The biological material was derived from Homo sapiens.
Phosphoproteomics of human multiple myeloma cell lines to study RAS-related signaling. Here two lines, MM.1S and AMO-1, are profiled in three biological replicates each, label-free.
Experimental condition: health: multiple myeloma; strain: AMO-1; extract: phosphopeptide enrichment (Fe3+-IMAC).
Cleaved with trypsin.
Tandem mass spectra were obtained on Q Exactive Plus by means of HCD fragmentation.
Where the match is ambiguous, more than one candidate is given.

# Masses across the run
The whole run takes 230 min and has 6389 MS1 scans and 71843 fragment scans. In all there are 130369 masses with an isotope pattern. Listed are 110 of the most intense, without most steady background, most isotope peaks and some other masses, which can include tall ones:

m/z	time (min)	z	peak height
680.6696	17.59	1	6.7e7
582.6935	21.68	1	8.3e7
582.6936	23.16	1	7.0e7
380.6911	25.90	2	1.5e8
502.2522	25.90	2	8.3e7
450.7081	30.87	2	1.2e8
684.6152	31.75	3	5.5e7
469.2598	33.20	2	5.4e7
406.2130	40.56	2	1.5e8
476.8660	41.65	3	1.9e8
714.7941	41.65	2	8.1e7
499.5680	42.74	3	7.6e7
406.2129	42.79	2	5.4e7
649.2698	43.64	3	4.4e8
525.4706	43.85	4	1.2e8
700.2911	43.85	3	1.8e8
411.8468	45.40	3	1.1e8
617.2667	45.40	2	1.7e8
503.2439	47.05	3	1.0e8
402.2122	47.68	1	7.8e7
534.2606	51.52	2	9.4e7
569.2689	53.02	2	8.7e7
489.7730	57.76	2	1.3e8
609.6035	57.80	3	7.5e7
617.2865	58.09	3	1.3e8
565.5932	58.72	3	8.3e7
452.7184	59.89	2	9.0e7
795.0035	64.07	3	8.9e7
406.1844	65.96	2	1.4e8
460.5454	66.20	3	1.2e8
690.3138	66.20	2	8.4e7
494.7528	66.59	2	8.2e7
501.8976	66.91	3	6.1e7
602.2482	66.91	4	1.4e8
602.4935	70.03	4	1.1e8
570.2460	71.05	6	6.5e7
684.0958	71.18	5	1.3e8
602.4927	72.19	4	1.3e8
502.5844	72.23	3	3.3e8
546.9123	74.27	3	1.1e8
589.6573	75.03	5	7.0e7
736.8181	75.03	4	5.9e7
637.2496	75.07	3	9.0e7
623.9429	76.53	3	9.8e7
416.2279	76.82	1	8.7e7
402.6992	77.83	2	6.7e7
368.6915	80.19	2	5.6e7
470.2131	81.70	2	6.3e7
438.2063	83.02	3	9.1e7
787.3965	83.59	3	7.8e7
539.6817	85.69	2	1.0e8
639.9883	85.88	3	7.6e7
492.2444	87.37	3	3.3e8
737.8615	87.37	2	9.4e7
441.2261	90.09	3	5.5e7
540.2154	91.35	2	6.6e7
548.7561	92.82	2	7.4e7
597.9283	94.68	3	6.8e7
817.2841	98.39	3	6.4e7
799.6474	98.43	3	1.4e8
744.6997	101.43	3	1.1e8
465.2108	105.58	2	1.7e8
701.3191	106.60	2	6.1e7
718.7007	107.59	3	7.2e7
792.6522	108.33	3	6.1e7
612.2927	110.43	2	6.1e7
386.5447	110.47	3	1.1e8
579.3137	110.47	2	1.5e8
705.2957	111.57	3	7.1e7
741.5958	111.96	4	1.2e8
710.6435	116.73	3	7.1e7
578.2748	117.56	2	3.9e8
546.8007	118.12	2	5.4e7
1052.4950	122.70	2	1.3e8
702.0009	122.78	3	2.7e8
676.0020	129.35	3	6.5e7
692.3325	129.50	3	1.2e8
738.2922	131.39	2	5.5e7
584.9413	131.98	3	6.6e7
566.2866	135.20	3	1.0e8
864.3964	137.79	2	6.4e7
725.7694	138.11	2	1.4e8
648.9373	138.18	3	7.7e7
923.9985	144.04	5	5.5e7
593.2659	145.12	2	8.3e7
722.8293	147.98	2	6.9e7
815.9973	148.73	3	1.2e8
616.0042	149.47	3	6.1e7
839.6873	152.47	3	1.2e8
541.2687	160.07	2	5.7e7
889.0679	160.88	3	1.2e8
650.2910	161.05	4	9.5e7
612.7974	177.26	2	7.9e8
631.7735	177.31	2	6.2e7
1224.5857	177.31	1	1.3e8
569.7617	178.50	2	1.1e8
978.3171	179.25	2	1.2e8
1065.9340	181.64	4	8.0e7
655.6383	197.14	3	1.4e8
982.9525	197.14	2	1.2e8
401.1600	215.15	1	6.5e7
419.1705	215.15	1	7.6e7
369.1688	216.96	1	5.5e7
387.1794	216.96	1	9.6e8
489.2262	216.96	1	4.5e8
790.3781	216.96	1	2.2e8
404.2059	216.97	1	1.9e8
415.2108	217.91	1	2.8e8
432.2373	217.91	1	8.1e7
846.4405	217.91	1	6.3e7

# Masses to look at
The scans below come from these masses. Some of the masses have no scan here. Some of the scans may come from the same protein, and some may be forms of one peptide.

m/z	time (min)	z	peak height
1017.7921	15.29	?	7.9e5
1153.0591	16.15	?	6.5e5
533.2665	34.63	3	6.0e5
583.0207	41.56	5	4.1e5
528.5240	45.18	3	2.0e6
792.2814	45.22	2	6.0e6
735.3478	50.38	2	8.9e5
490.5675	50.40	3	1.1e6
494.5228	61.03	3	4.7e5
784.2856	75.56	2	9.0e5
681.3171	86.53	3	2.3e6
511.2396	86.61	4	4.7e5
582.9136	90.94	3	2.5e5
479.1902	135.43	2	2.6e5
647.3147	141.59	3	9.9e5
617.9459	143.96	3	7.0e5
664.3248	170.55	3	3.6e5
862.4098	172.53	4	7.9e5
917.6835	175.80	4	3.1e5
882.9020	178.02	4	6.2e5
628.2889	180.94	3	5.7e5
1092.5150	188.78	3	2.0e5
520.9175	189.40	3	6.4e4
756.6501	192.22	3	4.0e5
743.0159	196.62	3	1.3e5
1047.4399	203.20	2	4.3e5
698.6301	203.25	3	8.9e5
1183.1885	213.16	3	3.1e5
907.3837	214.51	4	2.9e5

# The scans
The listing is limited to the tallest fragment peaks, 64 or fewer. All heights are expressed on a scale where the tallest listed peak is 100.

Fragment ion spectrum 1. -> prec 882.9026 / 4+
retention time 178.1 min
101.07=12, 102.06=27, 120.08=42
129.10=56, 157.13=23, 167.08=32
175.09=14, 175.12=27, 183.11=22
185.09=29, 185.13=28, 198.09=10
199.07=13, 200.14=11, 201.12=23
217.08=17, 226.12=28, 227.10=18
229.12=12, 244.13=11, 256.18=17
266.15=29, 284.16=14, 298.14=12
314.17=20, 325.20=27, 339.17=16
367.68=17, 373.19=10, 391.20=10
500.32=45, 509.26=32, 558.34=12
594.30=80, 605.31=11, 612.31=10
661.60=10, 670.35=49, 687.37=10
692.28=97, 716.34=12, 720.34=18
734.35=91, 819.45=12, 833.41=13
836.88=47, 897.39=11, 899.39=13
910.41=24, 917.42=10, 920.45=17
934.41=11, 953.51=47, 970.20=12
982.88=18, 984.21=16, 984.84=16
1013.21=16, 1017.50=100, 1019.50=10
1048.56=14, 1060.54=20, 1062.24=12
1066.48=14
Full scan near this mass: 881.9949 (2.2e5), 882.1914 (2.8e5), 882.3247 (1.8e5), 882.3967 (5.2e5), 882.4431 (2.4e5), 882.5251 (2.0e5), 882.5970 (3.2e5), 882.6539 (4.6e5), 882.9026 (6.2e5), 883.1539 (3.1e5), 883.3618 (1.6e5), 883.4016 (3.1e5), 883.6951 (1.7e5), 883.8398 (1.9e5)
Sequence: RVS(ph)GPDPKPGSNC(cam)S(ph)PAQSVLSEVPSVPTNGM(ox)AK as its M+2 isotope
Posterior probability: 75%
Lower-ranked matches: RVS(ph)GPDPKPGS(ph)NC(cam)SPAQSVLSEVPSVPTNGM(ox)AK as its M+2 isotope (prob. 10%)
The doubt is over which residue is modified.
Protein: Ubiquitin-like modifier-activating enzyme 1 (UBA1, P22314)
Assigned peaks under the best match: y7 at 734.35, y7++ at 367.68, y8 at 833.41, y9 at 920.45, y10 at 1017.50, y10++ at 509.26, b2 at 256.18, b6 at 692.28, b8 at 917.42, b18+++ at 661.60, y1-H2O at 129.10, y2-H2O at 200.14, y2-NH3 at 201.12, y7-CH4SO at 670.35, y7-H2O at 716.34, y10-CH4SO at 953.51, b2-NH3++ at 120.08, b3-H3PO4 at 325.20, b6-H3PO4 at 594.30, b8-H3PO4 at 819.45, b17-H3PO4++ at 899.39, internal PS-H2O at 167.08, internal PS at 185.09, internal SE-H2O at 199.07, internal SE at 217.08, internal EV at 229.12, internal VPS-H2O at 266.15, internal VPS at 284.16, imm(Q) at 101.07, imm(E) at 102.06

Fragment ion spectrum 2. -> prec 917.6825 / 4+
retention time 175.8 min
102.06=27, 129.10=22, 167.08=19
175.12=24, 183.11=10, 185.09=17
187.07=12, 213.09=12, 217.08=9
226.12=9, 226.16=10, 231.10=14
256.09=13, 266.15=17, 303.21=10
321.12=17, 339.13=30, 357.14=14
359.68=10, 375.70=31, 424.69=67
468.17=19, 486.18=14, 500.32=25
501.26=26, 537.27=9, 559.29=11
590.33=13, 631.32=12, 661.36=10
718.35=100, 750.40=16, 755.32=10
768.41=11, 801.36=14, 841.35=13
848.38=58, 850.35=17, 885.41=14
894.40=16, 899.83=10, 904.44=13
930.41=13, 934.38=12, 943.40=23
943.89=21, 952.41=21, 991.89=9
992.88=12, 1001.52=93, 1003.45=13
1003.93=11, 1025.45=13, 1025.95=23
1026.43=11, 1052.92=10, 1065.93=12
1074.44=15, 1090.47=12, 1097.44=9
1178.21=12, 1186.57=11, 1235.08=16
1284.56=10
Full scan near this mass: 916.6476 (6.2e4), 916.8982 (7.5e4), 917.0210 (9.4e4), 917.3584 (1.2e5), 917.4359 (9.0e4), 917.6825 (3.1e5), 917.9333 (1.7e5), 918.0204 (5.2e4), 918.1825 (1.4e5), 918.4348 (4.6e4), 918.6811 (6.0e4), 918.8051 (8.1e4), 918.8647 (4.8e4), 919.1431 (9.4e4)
Sequence: RRVS(ph)GPDPKPGSNC(cam)S(ph)PAQSVLSEVPSVPTNGMAK as its M+1 isotope
Posterior probability: 45%
Lower-ranked matches: RRVS(ph)GPDPKPGS(ph)NC(cam)SPAQSVLSEVPSVPTNGMAK as its M+1 isotope (prob. 10%)
The doubt is over which residue is modified.
Protein: Ubiquitin-like modifier-activating enzyme 1 (UBA1, P22314), if the peptide is right
Assigned peaks under the best match: y7 at 718.35, y7++ at 359.68, b7 at 848.38, b7++ at 424.69, b9++ at 537.27, b18++ at 1026.43, y1-H2O at 129.10, b7-H3PO4 at 750.40, b7-H3PO4++ at 375.70, b23-H3PO4++ at 1235.08, imm(E) at 102.06

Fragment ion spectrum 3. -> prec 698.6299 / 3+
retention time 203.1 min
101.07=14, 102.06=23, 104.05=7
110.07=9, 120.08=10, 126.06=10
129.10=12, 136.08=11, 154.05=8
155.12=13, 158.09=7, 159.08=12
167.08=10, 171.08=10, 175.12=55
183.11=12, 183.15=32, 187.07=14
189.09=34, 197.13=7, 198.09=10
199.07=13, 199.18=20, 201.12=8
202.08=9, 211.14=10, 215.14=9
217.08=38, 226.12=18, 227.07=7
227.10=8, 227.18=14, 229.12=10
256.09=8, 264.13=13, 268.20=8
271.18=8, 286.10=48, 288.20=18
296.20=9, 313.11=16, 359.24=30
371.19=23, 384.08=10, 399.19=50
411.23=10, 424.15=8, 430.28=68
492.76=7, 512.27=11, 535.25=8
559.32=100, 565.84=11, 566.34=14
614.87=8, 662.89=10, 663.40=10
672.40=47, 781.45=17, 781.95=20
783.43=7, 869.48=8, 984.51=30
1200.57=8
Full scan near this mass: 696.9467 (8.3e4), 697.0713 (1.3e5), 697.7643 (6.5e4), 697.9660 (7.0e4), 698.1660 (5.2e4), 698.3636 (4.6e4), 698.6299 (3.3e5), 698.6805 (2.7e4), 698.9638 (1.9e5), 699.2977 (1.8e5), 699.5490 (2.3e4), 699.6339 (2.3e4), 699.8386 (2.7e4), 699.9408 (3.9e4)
Sequence: SES(ph)LIDASEDS(ph)QLEAAIR
Posterior probability: 90%
Lower-ranked matches: S(ph)ESLIDASEDS(ph)QLEAAIR (prob. 5%)
The doubt is over which residue is modified.
Protein: UBX domain-containing protein 7 (UBXN7, O94888)
Assigned peaks under the best match: y1 at 175.12, y2 at 288.20, y3 at 359.24, y4 at 430.28, y5 at 559.32, y6 at 672.40, b2 at 217.08, b3 at 384.08, y1-NH3 at 158.09, y2-NH3 at 271.18, y7-NH3 at 783.43, y8-H3PO4 at 869.48, y9-H3PO4 at 984.51, y9-H3PO4++ at 492.76, b2-H2O at 199.07, b3-H3PO4 at 286.10, b4-H3PO4 at 399.19, b5-H3PO4 at 512.27, a2 at 189.09, internal AS at 159.08, internal DA at 187.07, internal LI-CO at 199.18, internal ID-CO at 201.12, internal LI at 227.18, internal ID at 229.12, internal QLE at 371.19, imm(Q) at 101.07, imm(E) at 102.06

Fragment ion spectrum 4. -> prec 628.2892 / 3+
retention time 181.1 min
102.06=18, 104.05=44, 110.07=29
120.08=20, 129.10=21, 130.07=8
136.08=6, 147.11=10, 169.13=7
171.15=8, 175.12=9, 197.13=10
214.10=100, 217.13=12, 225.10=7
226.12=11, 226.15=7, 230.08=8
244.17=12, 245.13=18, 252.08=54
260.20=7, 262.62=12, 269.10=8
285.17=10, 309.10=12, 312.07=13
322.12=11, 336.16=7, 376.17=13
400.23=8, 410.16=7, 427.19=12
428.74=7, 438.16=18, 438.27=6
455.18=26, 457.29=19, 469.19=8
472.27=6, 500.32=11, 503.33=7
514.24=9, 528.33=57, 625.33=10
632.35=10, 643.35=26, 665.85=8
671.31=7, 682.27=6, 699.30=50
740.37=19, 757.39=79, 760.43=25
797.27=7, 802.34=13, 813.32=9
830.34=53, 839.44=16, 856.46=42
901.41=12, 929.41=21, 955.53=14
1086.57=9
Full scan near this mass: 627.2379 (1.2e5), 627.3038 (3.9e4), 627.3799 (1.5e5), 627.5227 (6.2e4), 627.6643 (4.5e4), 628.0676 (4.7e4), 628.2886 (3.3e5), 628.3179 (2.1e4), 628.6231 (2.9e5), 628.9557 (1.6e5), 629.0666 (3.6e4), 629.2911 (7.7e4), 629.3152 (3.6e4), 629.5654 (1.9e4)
Sequence: VPFLEGVNGDSDYNGSGR
Posterior probability: 30%
Lower-ranked matches: none close
Protein: Bromodomain and PHD finger-containing protein 3 (BRPF3, Q9ULD4), if the peptide is right
Assigned peaks: y1 at 175.12, b2 at 197.13, b4 at 457.29, b6 at 643.35, b8 at 856.46, b6-H2O at 625.33, b8-NH3 at 839.44, a2 at 169.13, imm(E) at 102.06, imm(F) at 120.08, imm(Y) at 136.08

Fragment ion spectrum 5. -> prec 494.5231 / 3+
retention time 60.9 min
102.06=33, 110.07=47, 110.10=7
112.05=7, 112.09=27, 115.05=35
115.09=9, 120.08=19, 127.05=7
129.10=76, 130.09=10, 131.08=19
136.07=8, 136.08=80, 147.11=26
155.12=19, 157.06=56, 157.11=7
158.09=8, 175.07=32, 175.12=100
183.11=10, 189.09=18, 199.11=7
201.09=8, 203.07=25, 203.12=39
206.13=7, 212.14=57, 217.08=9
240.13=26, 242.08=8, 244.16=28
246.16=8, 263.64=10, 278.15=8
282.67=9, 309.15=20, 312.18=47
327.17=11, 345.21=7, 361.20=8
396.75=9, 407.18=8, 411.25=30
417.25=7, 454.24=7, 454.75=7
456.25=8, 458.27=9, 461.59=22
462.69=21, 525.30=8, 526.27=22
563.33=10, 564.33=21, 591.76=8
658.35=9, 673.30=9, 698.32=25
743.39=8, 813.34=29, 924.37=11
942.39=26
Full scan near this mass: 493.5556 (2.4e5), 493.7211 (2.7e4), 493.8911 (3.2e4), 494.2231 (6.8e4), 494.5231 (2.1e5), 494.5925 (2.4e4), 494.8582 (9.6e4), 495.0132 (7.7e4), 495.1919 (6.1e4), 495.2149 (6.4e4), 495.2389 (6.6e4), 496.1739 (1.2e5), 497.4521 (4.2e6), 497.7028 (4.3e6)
Sequence: SDGS(ph)LEDGDDVHR
Posterior probability: 80%
Lower-ranked matches: S(ph)DGSLEDGDDVHR (prob. 15%)
The doubt is over which residue is modified.
Protein: Serine incorporator 1 (SERINC1, Q9NRX5)
Assigned peaks under the best match: y1 at 175.12, y2 at 312.18, y3 at 411.25, y3++ at 206.13, y4 at 526.27, y4++ at 263.64, y6 at 698.32, y7 at 813.34, y7++ at 407.18, y8 at 942.39, b2 at 203.07, y1-H2O at 157.11, y1-NH3 at 158.09, y8-H2O at 924.37, y8-H2O++ at 462.69, b3-H2O at 242.08, a2 at 175.07, imm(E) at 102.06, imm(H) at 110.07, imm(R-NH3) at 112.09

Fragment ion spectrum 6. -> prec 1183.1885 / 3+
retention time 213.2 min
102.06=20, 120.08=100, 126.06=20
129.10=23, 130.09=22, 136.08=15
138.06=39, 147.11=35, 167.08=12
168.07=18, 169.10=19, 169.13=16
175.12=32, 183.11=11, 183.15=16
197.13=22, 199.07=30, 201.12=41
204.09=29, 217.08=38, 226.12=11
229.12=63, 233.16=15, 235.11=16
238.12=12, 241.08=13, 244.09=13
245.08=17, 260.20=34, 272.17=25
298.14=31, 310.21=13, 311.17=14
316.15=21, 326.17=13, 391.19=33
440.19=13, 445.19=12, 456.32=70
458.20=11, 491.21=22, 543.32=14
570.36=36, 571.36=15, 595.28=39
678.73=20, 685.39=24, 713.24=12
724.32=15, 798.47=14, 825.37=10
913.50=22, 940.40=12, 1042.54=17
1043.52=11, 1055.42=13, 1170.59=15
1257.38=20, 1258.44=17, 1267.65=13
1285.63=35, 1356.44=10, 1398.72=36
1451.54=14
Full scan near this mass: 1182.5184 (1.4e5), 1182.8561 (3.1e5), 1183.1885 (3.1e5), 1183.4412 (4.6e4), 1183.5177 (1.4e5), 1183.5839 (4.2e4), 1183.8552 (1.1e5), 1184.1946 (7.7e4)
Sequence: TGGGGGASGS(ph)DEDEVSEVESFILDQEDLDNPVLK as its M+2 isotope
Posterior probability: 50%
Lower-ranked matches: TGGGGGAS(ph)GSDEDEVSEVESFILDQEDLDNPVLK as its M+2 isotope (prob. 30%)
The doubt is over which residue is modified.
Protein: Ankyrin repeat and KH domain-containing protein 1 (ANKHD1, Q8IWZ3), if the peptide is right
Assigned peaks under the best match: y1 at 147.11, y2 at 260.20, y4 at 456.32, y5 at 570.36, y6 at 685.39, y7 at 798.47, y8 at 913.50, y9 at 1042.54, y10 at 1170.59, y11 at 1285.63, y12 at 1398.72, b7 at 458.20, b14 at 1257.38, b15 at 1356.44, y1-H2O at 129.10, y1-NH3 at 130.09, y18-NH3++ at 1043.52, b7-H2O at 440.19, internal EVS-H2O at 298.14, internal PVL at 310.21, internal NPV at 311.17, internal EVS at 316.15, internal EVSE at 445.19, imm(E) at 102.06, imm(F) at 120.08

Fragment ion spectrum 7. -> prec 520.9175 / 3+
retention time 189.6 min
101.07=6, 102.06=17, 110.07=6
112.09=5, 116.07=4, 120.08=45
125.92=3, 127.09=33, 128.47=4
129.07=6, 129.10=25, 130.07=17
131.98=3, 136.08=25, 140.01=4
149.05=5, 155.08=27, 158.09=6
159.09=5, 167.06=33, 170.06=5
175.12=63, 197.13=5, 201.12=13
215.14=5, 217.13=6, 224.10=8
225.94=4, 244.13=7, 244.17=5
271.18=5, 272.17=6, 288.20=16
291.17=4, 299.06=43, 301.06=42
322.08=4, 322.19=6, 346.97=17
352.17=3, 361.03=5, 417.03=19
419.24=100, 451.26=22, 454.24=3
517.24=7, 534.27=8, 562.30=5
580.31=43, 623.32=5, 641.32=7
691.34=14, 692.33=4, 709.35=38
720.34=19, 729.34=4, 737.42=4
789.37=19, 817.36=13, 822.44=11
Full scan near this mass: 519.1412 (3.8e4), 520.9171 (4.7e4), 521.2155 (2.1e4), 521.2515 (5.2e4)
Sequence: KDSLS(ph)QLEEYLR
Posterior probability: 75%
Lower-ranked matches: KDS(ph)LSQLEEYLR (prob. 25%)
The doubt is over which residue is modified.
Protein: Katanin-interacting protein (KATNIP, O60303)
Assigned peaks under the best match: y1 at 175.12, y2 at 288.20, y3 at 451.26, y4 at 580.31, y5 at 709.35, y6 at 822.44, b2 at 244.13, y1-NH3 at 158.09, y2-NH3 at 271.18, y4-H2O at 562.30, y5-H2O at 691.34, y5-NH3 at 692.33, b6-H3PO4 at 641.32, imm(Q) at 101.07, imm(E) at 102.06, imm(R-NH3) at 112.09, imm(Y) at 136.08

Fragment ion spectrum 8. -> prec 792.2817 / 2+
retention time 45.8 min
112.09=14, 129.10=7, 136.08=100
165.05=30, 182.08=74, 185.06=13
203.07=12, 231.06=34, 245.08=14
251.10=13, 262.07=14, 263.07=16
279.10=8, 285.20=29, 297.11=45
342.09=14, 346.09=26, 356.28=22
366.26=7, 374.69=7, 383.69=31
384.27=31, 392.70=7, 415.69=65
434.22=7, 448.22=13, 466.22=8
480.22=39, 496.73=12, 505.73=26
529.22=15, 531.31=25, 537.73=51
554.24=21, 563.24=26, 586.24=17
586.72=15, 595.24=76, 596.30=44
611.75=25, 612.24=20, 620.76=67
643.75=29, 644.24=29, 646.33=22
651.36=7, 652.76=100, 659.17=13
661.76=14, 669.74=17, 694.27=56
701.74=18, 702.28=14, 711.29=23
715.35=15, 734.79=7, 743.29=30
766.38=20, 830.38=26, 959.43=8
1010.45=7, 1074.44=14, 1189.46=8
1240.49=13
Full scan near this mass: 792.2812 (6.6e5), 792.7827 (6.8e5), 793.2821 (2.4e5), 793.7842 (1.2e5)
Sequence: RKVM(ox)DS(ph)DEDDDY
Posterior probability: 99%
Lower-ranked matches: none close
Protein: Programmed cell death protein 5 (PDCD5, O14737)
Assigned peaks: y1 at 182.08, y2 at 297.11, b2 at 285.20, b3 at 384.27, b4 at 531.31, b5 at 646.33, b9++ at 586.72, b10++ at 644.24, b11++ at 701.74, y2-H2O at 279.10, b3-H2O at 366.26, b6-H3PO4 at 715.35, b7-H3PO4 at 830.38, b7-H3PO4++ at 415.69, b8-H3PO4 at 959.43, b8-H3PO4++ at 480.22, b9-H3PO4 at 1074.44, b9-H3PO4++ at 537.73, b10-H3PO4++ at 595.24, b11-H3PO4++ at 652.76, a3 at 356.28, prec-H3PO4++ at 743.29, internal DD-CO at 203.07, internal DD at 231.06, internal DE at 245.08, internal M(ox)D at 263.07, internal DDD at 346.09, imm(R-NH3) at 112.09, imm(Y) at 136.08

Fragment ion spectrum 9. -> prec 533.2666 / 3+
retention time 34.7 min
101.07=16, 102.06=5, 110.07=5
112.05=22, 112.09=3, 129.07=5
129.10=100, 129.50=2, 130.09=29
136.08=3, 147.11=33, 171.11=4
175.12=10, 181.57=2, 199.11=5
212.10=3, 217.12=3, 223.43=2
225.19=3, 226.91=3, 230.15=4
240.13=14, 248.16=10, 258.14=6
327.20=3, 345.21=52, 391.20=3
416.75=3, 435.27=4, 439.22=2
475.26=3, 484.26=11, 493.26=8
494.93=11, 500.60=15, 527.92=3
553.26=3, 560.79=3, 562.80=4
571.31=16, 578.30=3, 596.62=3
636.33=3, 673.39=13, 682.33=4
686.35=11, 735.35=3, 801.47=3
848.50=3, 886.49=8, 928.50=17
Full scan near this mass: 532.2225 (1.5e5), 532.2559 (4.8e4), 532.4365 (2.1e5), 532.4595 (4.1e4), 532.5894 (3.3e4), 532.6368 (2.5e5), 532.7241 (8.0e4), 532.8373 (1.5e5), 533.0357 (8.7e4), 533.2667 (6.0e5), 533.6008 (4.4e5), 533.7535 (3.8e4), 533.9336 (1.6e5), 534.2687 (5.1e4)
Sequence: KTET(ph)QEKNTLPTK
Posterior probability: 85%
Lower-ranked matches: KT(ph)ETQEKNTLPTK (prob. 10%)
The doubt is over which residue is modified.
Protein: Thymosin beta-10 (TMSB10, P63313)
Assigned peaks under the best match: y1 at 147.11, y2 at 248.16, y3 at 345.21, y6 at 673.39, y7 at 801.47, y12++ at 735.35, b2 at 230.15, y1-H2O at 129.10, y1-NH3 at 130.09, y3-H2O at 327.20, y10-H3PO4++ at 571.31, y12-H3PO4++ at 686.35, b10-H3PO4++ at 578.30, prec-H3PO4+++ at 500.60, imm(Q) at 101.07, imm(E) at 102.06

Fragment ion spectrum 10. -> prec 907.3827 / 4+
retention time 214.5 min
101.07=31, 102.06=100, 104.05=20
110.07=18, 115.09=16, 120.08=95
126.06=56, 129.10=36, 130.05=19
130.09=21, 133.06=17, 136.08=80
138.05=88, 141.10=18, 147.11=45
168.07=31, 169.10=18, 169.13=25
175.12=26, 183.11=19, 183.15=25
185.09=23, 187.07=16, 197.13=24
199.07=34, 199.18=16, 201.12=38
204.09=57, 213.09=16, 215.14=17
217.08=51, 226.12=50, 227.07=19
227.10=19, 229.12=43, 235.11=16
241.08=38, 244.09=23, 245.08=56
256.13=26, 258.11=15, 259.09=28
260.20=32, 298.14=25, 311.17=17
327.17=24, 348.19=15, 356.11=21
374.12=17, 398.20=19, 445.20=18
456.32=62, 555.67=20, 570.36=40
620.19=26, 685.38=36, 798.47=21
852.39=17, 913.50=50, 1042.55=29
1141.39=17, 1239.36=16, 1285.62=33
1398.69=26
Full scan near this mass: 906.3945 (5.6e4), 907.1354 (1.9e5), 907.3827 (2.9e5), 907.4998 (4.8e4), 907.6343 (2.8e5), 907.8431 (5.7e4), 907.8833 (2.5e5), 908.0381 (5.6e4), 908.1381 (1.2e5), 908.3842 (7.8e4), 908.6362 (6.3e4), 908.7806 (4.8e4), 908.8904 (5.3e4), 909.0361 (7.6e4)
Sequence: TGGGGGAS(ph)GS(ph)DEDEVSEVESFILDQEDLDNPVLK as its M+1 isotope
Posterior probability: 60%
Lower-ranked matches: T(ph)GGGGGAS(ph)GSDEDEVSEVESFILDQEDLDNPVLK as its M+1 isotope (prob. 5%); TGGGGGAS(ph)GSDEDEVS(ph)EVESFILDQEDLDNPVLK as its M+1 isotope (prob. 5%)
The doubt is over which residue is modified.
Protein: Ankyrin repeat and KH domain-containing protein 1 (ANKHD1, Q8IWZ3), if the peptide is right
Assigned peaks under the best match: y1 at 147.11, y2 at 260.20, y4 at 456.32, y5 at 570.36, y6 at 685.38, y7 at 798.47, y8 at 913.50, y9 at 1042.55, y11 at 1285.62, y12 at 1398.69, y1-H2O at 129.10, y1-NH3 at 130.09, b14-H3PO4 at 1239.36, internal NPV at 311.17, internal SFI at 348.19, internal EDE-H2O at 356.11, internal EDE at 374.12, imm(Q) at 101.07, imm(E) at 102.06, imm(F) at 120.08

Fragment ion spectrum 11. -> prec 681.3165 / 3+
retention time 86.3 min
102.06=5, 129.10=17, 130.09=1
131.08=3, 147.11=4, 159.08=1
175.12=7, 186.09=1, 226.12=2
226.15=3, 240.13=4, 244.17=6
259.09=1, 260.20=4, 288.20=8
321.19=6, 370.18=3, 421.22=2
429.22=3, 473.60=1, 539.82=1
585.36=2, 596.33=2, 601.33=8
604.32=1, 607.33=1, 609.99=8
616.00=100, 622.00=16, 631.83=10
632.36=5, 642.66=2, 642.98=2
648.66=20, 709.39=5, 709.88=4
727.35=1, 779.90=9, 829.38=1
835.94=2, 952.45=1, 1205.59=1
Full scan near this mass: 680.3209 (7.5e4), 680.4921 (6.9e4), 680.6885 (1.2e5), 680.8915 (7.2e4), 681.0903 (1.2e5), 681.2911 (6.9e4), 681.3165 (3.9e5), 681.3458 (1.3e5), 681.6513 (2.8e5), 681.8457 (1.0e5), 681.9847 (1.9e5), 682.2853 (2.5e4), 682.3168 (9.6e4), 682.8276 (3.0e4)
Sequence: SAGGRPGSGPQLGT(ph)GRGT(ph)LR
Posterior probability: 90%
Lower-ranked matches: none close
Protein: PDZ domain-containing protein GIPC1 (GIPC1, O14908)
Assigned peaks: y1 at 175.12, y2 at 288.20, y6++ at 370.18, b2 at 159.08, b5 at 429.22, b9 at 727.35, b11 at 952.45, y6-H3PO4++ at 321.19, b14-H3PO4 at 1205.59, a2 at 131.08, prec-H3PO4+++ at 648.66, internal AGG at 186.09

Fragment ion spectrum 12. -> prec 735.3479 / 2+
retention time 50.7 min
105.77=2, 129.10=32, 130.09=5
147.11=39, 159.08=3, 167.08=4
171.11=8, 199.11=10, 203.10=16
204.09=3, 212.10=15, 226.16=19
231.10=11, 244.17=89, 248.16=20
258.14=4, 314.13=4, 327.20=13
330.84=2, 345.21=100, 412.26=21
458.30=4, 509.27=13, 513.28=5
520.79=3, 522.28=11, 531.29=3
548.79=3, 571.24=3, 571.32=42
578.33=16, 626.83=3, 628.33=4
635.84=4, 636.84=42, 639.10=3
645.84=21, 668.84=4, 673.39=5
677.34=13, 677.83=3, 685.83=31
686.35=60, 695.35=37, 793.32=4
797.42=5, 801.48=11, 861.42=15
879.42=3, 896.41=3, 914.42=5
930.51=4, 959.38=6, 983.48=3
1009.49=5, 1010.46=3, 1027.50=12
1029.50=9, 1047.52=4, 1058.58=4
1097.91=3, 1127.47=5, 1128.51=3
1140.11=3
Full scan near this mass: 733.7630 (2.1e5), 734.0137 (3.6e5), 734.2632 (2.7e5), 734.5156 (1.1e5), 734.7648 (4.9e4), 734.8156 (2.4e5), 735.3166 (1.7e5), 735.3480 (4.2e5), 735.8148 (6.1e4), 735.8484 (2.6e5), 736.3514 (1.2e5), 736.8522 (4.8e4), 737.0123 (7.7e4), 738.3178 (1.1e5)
Compared with scan 9, this peptide measures about 128.10 Da lighter. The peaks in common include that scan's y1, y2, y3, y6 and y7.
Sequence: TET(ph)QEKNTLPTK
Posterior probability: 99%
Lower-ranked matches: none close
Protein: Thymosin beta-10 (TMSB10, P63313)
Assigned peaks: y1 at 147.11, y2 at 248.16, y3 at 345.21, y4 at 458.30, y6 at 673.39, y7 at 801.48, y8 at 930.51, y9 at 1058.58, b2 at 231.10, y1-H2O at 129.10, y1-NH3 at 130.09, y3-H2O at 327.20, y9-H2O++ at 520.79, y10-H3PO4++ at 571.32, y11-H3PO4++ at 635.84, b3-H3PO4 at 314.13, b5-H3PO4 at 571.24, b8-H3PO4 at 914.42, b9-H3PO4 at 1027.50, a2 at 203.10, prec-H3PO4++ at 686.35, internal PT-CO at 171.11, internal PT at 199.11, internal EK at 258.14

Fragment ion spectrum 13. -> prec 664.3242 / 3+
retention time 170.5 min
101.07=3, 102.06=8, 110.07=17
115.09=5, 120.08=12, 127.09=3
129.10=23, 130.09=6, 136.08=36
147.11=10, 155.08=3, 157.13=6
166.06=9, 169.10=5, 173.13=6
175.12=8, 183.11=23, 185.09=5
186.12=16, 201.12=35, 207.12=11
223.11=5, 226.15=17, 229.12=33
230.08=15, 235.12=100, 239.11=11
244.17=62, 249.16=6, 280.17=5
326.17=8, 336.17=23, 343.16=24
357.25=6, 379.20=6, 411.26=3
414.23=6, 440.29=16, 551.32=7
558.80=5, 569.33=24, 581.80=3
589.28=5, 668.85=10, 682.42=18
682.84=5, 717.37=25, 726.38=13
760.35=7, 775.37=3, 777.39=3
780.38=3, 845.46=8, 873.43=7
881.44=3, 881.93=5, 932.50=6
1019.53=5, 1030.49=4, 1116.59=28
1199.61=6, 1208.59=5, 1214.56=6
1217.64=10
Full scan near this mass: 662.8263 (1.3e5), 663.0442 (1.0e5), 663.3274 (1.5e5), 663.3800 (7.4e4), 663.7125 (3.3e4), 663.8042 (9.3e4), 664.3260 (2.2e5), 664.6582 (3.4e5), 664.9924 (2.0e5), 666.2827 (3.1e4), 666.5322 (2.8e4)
Sequence: LDNVPHTPSSYIET(ph)LPK
Posterior probability: 99%
Lower-ranked matches: none close
Protein: Nucleosome assembly protein 1-like 4 (NAP1L4, Q99733)
Assigned peaks: y1 at 147.11, y2 at 244.17, y3 at 357.25, y6 at 780.38, y8 at 1030.49, y13++ at 775.37, y15++ at 881.93, b2 at 229.12, b3 at 343.16, b7 at 777.39, y1-H2O at 129.10, y1-NH3 at 130.09, y2-H2O at 226.15, y4-H3PO4 at 440.29, y5-H3PO4 at 569.33, y6-H3PO4 at 682.42, y8-H3PO4 at 932.50, y9-H3PO4 at 1019.53, y10-H3PO4 at 1116.59, y10-H3PO4++ at 558.80, y11-H3PO4 at 1217.64, y13-H3PO4++ at 726.38, a2 at 201.12, internal PS at 185.09, internal PH-CO at 207.12, internal DN at 230.08, internal PH at 235.12, internal HT at 239.11, internal PHT at 336.17, imm(E) at 102.06, imm(H) at 110.07, imm(Y) at 136.08

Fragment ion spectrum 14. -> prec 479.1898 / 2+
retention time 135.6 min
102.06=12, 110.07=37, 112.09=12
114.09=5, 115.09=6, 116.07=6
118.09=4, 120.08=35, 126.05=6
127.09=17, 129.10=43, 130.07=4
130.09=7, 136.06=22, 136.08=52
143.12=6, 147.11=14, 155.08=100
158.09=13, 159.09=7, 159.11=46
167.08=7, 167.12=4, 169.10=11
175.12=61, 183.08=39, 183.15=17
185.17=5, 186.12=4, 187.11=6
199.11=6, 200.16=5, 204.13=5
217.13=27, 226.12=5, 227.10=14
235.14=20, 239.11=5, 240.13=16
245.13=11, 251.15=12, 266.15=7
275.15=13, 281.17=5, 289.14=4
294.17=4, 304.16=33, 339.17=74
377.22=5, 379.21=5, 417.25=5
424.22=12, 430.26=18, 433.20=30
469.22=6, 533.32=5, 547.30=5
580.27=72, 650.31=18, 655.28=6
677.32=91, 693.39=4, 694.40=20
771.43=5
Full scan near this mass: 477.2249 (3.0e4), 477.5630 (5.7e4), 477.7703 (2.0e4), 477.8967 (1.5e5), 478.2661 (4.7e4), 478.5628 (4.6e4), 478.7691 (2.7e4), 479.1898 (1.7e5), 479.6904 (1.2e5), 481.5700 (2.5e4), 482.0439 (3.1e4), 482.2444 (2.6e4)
Sequence: (ac)-S(ph)APFEER
Posterior probability: 99%
Lower-ranked matches: none close
Protein: NudC domain-containing protein 2 (NUDCD2, Q8WVJ2)
Assigned peaks: y1 at 175.12, y2 at 304.16, y3 at 433.20, y4 at 580.27, y5 at 677.32, y5++ at 339.17, y1-NH3 at 158.09, b2-H3PO4 at 183.08, imm(E) at 102.06, imm(R-NH3) at 112.09, imm(F) at 120.08

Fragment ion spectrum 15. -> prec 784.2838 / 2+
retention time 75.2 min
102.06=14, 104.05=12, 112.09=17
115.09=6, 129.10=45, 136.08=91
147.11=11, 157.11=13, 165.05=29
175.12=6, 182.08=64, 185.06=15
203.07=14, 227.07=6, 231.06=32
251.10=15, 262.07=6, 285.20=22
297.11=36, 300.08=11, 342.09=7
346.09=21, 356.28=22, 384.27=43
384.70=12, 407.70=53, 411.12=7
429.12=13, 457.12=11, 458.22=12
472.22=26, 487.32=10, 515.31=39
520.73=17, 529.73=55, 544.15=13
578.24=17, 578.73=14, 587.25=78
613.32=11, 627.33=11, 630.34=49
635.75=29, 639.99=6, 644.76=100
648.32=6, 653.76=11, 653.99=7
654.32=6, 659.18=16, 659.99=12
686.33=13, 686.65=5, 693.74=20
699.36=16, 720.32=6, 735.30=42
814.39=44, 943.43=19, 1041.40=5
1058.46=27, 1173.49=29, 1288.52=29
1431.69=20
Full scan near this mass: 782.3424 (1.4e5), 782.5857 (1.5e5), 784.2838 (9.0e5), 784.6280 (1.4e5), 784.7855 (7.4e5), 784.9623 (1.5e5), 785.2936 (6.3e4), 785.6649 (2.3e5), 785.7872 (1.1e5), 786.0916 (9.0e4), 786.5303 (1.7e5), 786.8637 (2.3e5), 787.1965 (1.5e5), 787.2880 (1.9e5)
Compared with scan 8, this peptide measures about 16.00 Da lighter. Shared peaks include scan 8's b2, b3, y1 and y2. Shifted by that mass, divided by the ion's charge: that scan's b4 to 515.31, b5 to 630.34, b9++ to 578.73, b11++ to 693.74.
Sequence: RKVMDS(ph)DEDDDY
Posterior probability: 99%
Lower-ranked matches: none close
Protein: Programmed cell death protein 5 (PDCD5, O14737)
Assigned peaks: y1 at 182.08, y2 at 297.11, b2 at 285.20, b3 at 384.27, b4 at 515.31, b5 at 630.34, b8 at 1041.40, b9++ at 578.73, b11++ at 693.74, b6-H3PO4 at 699.36, b7-H3PO4 at 814.39, b7-H3PO4++ at 407.70, b8-H3PO4 at 943.43, b8-H3PO4++ at 472.22, b9-H3PO4 at 1058.46, b9-H3PO4++ at 529.73, b10-H3PO4 at 1173.49, b10-H3PO4++ at 587.25, b11-H3PO4 at 1288.52, b11-H3PO4++ at 644.76, a3 at 356.28, a4 at 487.32, prec-H3PO4++ at 735.30, internal DD-CO at 203.07, internal DD at 231.06, internal DDD at 346.09, imm(E) at 102.06, imm(M) at 104.05, imm(R-NH3) at 112.09, imm(Y) at 136.08

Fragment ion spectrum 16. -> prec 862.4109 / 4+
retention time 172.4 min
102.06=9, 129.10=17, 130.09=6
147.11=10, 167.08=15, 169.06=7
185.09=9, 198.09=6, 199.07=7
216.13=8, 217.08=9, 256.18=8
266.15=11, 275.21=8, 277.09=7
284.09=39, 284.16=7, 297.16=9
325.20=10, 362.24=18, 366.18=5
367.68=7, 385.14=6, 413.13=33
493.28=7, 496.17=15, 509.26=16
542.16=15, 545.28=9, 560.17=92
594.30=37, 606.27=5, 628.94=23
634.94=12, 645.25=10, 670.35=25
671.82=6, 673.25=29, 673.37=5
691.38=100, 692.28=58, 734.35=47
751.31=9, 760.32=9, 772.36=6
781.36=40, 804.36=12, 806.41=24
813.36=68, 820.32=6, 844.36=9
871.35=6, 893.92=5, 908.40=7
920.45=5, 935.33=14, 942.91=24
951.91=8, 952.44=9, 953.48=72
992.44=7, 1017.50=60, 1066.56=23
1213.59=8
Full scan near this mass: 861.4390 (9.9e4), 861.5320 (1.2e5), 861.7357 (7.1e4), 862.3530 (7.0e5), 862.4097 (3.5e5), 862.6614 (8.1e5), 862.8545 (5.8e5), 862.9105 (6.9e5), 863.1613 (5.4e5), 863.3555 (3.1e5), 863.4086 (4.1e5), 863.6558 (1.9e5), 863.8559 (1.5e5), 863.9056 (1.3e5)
Sequence: RVS(ph)GPDPKPGSNC(cam)SPAQSVLSEVPSVPTNGM(ox)AK
Posterior probability: 90%
Lower-ranked matches: none close
Protein: Ubiquitin-like modifier-activating enzyme 1 (UBA1, P22314)
Assigned peaks: y1 at 147.11, y7 at 734.35, y7++ at 367.68, y9 at 920.45, y10 at 1017.50, y10++ at 509.26, b2 at 256.18, b6 at 692.28, b14++ at 760.32, b16++ at 844.36, b17++ at 908.40, b18++ at 951.91, b18+++ at 634.94, y1-H2O at 129.10, y1-NH3 at 130.09, y7-CH4SO at 670.35, b3-H3PO4 at 325.20, b6-H3PO4 at 594.30, b14-H2O++ at 751.31, b18-H2O++ at 942.91, b19-H2O++ at 992.44, internal VPS-H2O at 266.15, internal VPS at 284.16, internal PAQ at 297.16, imm(E) at 102.06

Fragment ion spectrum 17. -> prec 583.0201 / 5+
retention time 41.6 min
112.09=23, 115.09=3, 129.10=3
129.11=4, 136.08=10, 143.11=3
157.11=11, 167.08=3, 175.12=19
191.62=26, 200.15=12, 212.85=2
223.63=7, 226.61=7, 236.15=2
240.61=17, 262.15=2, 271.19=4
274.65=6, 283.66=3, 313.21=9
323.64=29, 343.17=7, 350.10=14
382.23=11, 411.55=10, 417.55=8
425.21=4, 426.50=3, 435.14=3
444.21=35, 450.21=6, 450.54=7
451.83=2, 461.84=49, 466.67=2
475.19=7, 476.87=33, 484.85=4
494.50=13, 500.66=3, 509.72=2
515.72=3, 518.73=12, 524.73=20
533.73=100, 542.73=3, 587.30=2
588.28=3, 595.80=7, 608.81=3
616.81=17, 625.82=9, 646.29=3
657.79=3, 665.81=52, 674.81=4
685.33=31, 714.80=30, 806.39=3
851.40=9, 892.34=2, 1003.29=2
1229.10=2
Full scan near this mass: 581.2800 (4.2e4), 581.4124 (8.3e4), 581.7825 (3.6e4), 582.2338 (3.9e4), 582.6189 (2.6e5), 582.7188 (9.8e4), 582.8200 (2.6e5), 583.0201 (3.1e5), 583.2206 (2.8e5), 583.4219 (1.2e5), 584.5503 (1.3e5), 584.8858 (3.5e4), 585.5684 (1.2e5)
Sequence: unassigned

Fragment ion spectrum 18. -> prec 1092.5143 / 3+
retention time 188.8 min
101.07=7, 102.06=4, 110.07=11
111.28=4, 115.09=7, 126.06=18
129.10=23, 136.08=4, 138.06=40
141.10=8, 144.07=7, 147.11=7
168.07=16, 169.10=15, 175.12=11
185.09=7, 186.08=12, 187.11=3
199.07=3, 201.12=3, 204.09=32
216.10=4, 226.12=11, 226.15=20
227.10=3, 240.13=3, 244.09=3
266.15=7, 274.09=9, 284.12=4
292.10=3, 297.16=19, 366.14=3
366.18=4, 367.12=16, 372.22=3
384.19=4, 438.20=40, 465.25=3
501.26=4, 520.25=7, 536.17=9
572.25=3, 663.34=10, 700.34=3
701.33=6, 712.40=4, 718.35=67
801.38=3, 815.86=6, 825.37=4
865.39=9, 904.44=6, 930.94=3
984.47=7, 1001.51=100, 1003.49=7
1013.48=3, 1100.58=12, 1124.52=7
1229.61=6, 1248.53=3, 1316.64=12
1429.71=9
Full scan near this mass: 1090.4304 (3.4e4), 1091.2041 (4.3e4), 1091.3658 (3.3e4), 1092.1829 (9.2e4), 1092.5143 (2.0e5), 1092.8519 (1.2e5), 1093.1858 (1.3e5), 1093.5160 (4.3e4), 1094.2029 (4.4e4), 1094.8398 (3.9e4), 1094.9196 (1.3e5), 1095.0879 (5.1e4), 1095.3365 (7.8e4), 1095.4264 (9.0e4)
Sequence: VS(ph)GPDPKPGSNC(cam)SPAQSVLSEVPSVPTNGMAK as its M+1 isotope
Posterior probability: 80%
Lower-ranked matches: VSGPDPKPGSNC(cam)S(ph)PAQSVLSEVPSVPTNGMAK as its M+1 isotope (prob. 5%)
The doubt is over which residue is modified.
Protein: Ubiquitin-like modifier-activating enzyme 1 (UBA1, P22314)
Assigned peaks under the best match: y1 at 147.11, y5 at 520.25, y7 at 718.35, y9 at 904.44, y10 at 1001.51, y10++ at 501.26, y11 at 1100.58, y12 at 1229.61, y13 at 1316.64, y14 at 1429.71, b5 at 536.17, y1-H2O at 129.10, y2-NH3 at 201.12, y7-H2O at 700.34, y7-NH3 at 701.33, y10-NH3 at 984.47, b2-H3PO4 at 169.10, b3-H3PO4 at 226.12, b5-H3PO4 at 438.20, b7-H3PO4 at 663.34, b19-H3PO4++ at 930.94, internal SP at 185.09, internal SV at 187.11, internal QS at 216.10, internal PK at 226.15, internal PAQ at 297.16, internal SPAQ at 384.19, internal PTNGMA at 572.25, imm(Q) at 101.07, imm(E) at 102.06

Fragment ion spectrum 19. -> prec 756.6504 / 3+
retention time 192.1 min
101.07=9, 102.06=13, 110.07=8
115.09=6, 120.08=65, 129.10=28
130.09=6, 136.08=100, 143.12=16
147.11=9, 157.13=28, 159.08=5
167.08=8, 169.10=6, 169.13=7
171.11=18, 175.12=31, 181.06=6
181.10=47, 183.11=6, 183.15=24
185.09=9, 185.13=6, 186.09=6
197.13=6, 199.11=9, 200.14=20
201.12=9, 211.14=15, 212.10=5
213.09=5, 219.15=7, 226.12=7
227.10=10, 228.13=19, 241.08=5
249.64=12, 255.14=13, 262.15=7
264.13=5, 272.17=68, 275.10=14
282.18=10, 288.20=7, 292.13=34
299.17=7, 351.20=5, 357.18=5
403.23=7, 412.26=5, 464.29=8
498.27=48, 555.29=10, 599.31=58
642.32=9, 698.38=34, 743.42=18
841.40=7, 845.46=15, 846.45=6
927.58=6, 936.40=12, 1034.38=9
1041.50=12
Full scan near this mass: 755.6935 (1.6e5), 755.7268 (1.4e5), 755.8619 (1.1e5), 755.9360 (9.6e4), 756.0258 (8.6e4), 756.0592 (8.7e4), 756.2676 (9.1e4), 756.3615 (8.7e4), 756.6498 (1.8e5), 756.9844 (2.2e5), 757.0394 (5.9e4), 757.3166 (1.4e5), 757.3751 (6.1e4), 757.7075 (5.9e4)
Sequence: YQPLAS(ph)TAS(ph)DNDFVTPEPR
Posterior probability: 50%
Lower-ranked matches: YQPLAST(ph)AS(ph)DNDFVTPEPR (prob. 20%); YQPLAS(ph)T(ph)ASDNDFVTPEPR (prob. 15%)
The doubt is over which residue is modified.
Protein: Condensin complex subunit 1 (NCAPD2, Q15021)
Assigned peaks under the best match: y1 at 175.12, y2 at 272.17, y4 at 498.27, y4++ at 249.64, y5 at 599.31, y6 at 698.38, y7 at 845.46, b2 at 292.13, y2-NH3 at 255.14, b2-NH3 at 275.10, b5-H2O at 555.29, b6-H3PO4 at 642.32, a2 at 264.13, internal LA-CO at 157.13, internal TP-CO at 171.11, internal TP-H2O at 181.10, internal VT-H2O at 183.11, internal PL-CO at 183.15, internal LA at 185.13, internal TP at 199.11, internal VT at 201.12, internal PL at 211.14, internal QP at 226.12, internal PE at 227.10, internal PLA at 282.18, imm(Q) at 101.07, imm(E) at 102.06, imm(F) at 120.08, imm(Y) at 136.08

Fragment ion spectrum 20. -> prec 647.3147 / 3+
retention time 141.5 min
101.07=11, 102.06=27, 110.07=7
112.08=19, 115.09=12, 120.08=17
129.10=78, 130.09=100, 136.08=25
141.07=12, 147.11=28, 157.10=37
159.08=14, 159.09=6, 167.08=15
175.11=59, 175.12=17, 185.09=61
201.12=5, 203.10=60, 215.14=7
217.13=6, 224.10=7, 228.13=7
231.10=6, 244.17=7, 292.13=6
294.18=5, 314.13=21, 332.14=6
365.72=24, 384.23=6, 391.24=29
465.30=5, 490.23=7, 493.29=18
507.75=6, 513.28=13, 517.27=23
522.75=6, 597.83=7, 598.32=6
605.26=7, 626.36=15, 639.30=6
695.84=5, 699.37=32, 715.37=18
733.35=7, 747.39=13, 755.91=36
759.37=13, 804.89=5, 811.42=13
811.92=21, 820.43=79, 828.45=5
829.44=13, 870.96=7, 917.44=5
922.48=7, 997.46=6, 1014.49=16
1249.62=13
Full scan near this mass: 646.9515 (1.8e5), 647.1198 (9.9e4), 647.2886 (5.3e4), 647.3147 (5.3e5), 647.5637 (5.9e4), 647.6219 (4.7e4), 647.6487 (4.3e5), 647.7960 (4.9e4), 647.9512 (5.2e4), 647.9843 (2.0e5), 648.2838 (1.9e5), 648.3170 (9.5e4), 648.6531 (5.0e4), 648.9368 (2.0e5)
Sequence: TTEINRLPSANQGS(ph)PFK
Posterior probability: 95%
Lower-ranked matches: none close
Protein: N-acetyltransferase ESCO2 (ESCO2, Q56NI9)
Assigned peaks: y1 at 147.11, y2 at 294.18, y3 at 391.24, y14++ at 804.89, b2 at 203.10, b3 at 332.14, b6 at 715.37, b7 at 828.45, y1-H2O at 129.10, y1-NH3 at 130.09, y5-H3PO4 at 517.27, y7-H3PO4 at 759.37, y9-H3PO4 at 917.44, y10-H3PO4 at 1014.49, y10-H3PO4++ at 507.75, y13-H3PO4++ at 699.37, y14-H3PO4++ at 755.91, y15-H3PO4++ at 820.43, y16-H3PO4++ at 870.96, b2-H2O at 185.09, b3-H2O at 314.13, b7-NH3 at 811.42, a2 at 175.11, internal SA-H2O at 141.07, internal SA at 159.08, internal IN at 228.13, internal TE at 231.10, internal INR at 384.23, internal EINR at 513.28, imm(Q) at 101.07, imm(E) at 102.06, imm(F) at 120.08

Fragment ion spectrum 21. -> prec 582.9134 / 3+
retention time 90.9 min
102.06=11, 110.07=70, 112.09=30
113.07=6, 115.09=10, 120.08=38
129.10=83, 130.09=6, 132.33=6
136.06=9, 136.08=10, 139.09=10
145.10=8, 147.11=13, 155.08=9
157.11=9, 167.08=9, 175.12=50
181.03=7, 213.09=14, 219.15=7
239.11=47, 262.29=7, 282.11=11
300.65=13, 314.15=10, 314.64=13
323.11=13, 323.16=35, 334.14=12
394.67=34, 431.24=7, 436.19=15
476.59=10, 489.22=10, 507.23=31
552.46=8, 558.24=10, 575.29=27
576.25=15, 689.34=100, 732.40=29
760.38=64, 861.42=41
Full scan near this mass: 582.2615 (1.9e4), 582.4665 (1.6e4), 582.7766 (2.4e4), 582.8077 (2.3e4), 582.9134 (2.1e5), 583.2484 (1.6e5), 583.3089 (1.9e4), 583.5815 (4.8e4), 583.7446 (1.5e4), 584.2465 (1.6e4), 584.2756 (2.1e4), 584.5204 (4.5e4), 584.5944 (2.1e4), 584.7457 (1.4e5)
Sequence: not identified

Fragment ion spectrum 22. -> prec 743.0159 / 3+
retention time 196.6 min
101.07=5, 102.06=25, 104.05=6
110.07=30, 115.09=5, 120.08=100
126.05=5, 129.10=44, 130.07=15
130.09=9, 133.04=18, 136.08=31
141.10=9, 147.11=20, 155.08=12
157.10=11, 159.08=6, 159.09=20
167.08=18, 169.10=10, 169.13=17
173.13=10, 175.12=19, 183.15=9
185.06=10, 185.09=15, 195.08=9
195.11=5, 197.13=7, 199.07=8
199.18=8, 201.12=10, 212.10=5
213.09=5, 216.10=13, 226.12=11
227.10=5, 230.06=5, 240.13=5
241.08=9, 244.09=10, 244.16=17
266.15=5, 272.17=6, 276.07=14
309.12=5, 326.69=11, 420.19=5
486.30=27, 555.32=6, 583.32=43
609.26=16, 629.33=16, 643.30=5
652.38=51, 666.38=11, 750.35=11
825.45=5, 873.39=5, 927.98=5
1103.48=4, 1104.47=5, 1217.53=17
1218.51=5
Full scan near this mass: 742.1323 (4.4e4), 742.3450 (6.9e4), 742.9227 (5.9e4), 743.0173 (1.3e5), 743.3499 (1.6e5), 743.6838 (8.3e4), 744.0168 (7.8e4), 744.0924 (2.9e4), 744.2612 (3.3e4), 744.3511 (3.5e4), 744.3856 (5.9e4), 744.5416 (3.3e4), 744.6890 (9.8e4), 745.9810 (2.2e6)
Sequence: C(cam)DSLLHFTENLFPS(ph)PNKK
Posterior probability: 90%
Lower-ranked matches: none close
Protein: N-acetyltransferase ESCO2 (ESCO2, Q56NI9)
Assigned peaks: y1 at 147.11, y4 at 486.30, y6 at 750.35, b2 at 276.07, b7 at 873.39, b9 at 1103.48, b10 at 1217.53, b10++ at 609.26, y1-H2O at 129.10, y1-NH3 at 130.09, y5-H3PO4 at 555.32, y6-H3PO4 at 652.38, y6-H3PO4++ at 326.69, a1 at 133.04, imm(E) at 102.06, imm(H) at 110.07, imm(F) at 120.08

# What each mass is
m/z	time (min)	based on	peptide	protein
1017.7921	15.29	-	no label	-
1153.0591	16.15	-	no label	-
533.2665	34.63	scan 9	KTET(ph)QEKNTLPTK (site uncertain)	TMSB10
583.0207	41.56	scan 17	no label	-
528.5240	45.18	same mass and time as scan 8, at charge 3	RKVM(ox)DS(ph)DEDDDY	PDCD5
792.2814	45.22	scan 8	RKVM(ox)DS(ph)DEDDDY	PDCD5
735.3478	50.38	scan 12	TET(ph)QEKNTLPTK	TMSB10
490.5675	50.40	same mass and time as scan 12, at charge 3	TET(ph)QEKNTLPTK	TMSB10
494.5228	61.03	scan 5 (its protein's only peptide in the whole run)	SDGS(ph)LEDGDDVHR (site uncertain)	SERINC1 (rests on one peptide)
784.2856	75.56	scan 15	RKVMDS(ph)DEDDDY	PDCD5
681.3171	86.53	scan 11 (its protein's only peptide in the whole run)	SAGGRPGSGPQLGT(ph)GRGT(ph)LR	GIPC1 (rests on one peptide)
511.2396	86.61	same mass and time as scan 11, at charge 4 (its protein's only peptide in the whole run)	SAGGRPGSGPQLGT(ph)GRGT(ph)LR	GIPC1 (rests on one peptide)
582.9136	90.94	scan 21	no label	-
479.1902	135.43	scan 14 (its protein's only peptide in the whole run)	(ac)-S(ph)APFEER	NUDCD2 (rests on one peptide)
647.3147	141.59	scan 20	TTEINRLPSANQGS(ph)PFK	ESCO2
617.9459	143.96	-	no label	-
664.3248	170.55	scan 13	LDNVPHTPSSYIET(ph)LPK	NAP1L4
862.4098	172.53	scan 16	RVS(ph)GPDPKPGSNC(cam)SPAQSVLSEVPSVPTNGM(ox)AK	UBA1
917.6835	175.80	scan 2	RRVS(ph)GPDPKPGSNC(cam)S(ph)PAQSVLSEVPSVPTNGMAK as its M+1 isotope (only a guess)	UBA1, if the peptide is right
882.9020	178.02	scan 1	RVS(ph)GPDPKPGSNC(cam)S(ph)PAQSVLSEVPSVPTNGM(ox)AK as its M+2 isotope (site uncertain)	UBA1
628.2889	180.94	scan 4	VPFLEGVNGDSDYNGSGR (only a guess)	BRPF3, if the peptide is right
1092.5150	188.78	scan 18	VS(ph)GPDPKPGSNC(cam)SPAQSVLSEVPSVPTNGMAK as its M+1 isotope (site uncertain)	UBA1
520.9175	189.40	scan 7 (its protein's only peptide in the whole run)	KDSLS(ph)QLEEYLR (site uncertain)	KATNIP (rests on one peptide)
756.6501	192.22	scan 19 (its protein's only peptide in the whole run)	YQPLAS(ph)TAS(ph)DNDFVTPEPR (site uncertain)	NCAPD2 (rests on one peptide)
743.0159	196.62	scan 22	C(cam)DSLLHFTENLFPS(ph)PNKK	ESCO2
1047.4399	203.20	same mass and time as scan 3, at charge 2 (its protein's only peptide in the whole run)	SES(ph)LIDASEDS(ph)QLEAAIR (site uncertain)	UBXN7 (rests on one peptide)
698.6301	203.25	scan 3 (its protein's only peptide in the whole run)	SES(ph)LIDASEDS(ph)QLEAAIR (site uncertain)	UBXN7 (rests on one peptide)
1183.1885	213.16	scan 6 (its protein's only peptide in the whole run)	TGGGGGASGS(ph)DEDEVSEVESFILDQEDLDNPVLK as its M+2 isotope (uncertain)	ANKHD1, if the peptide is right (rests on one peptide)
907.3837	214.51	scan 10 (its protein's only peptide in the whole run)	TGGGGGAS(ph)GS(ph)DEDEVSEVESFILDQEDLDNPVLK as its M+1 isotope (uncertain)	ANKHD1, if the peptide is right (rests on one peptide)

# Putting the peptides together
- Scans 1, 16 and 18: 2 peptides of Ubiquitin-like modifier-activating enzyme 1 (UBA1, P22314). These scans cover residues 11-43 of its 1058 residues. Scan 2 may belong here too.
- Scans 9 and 12: 2 peptides of Thymosin beta-10 (TMSB10, P63313). These scans cover residues 20-32 of its 44 residues.
- Scans 20 and 22: 2 peptides of N-acetyltransferase ESCO2 (ESCO2, Q56NI9). These scans cover residues 16-33 and 62-78 of its 601 residues.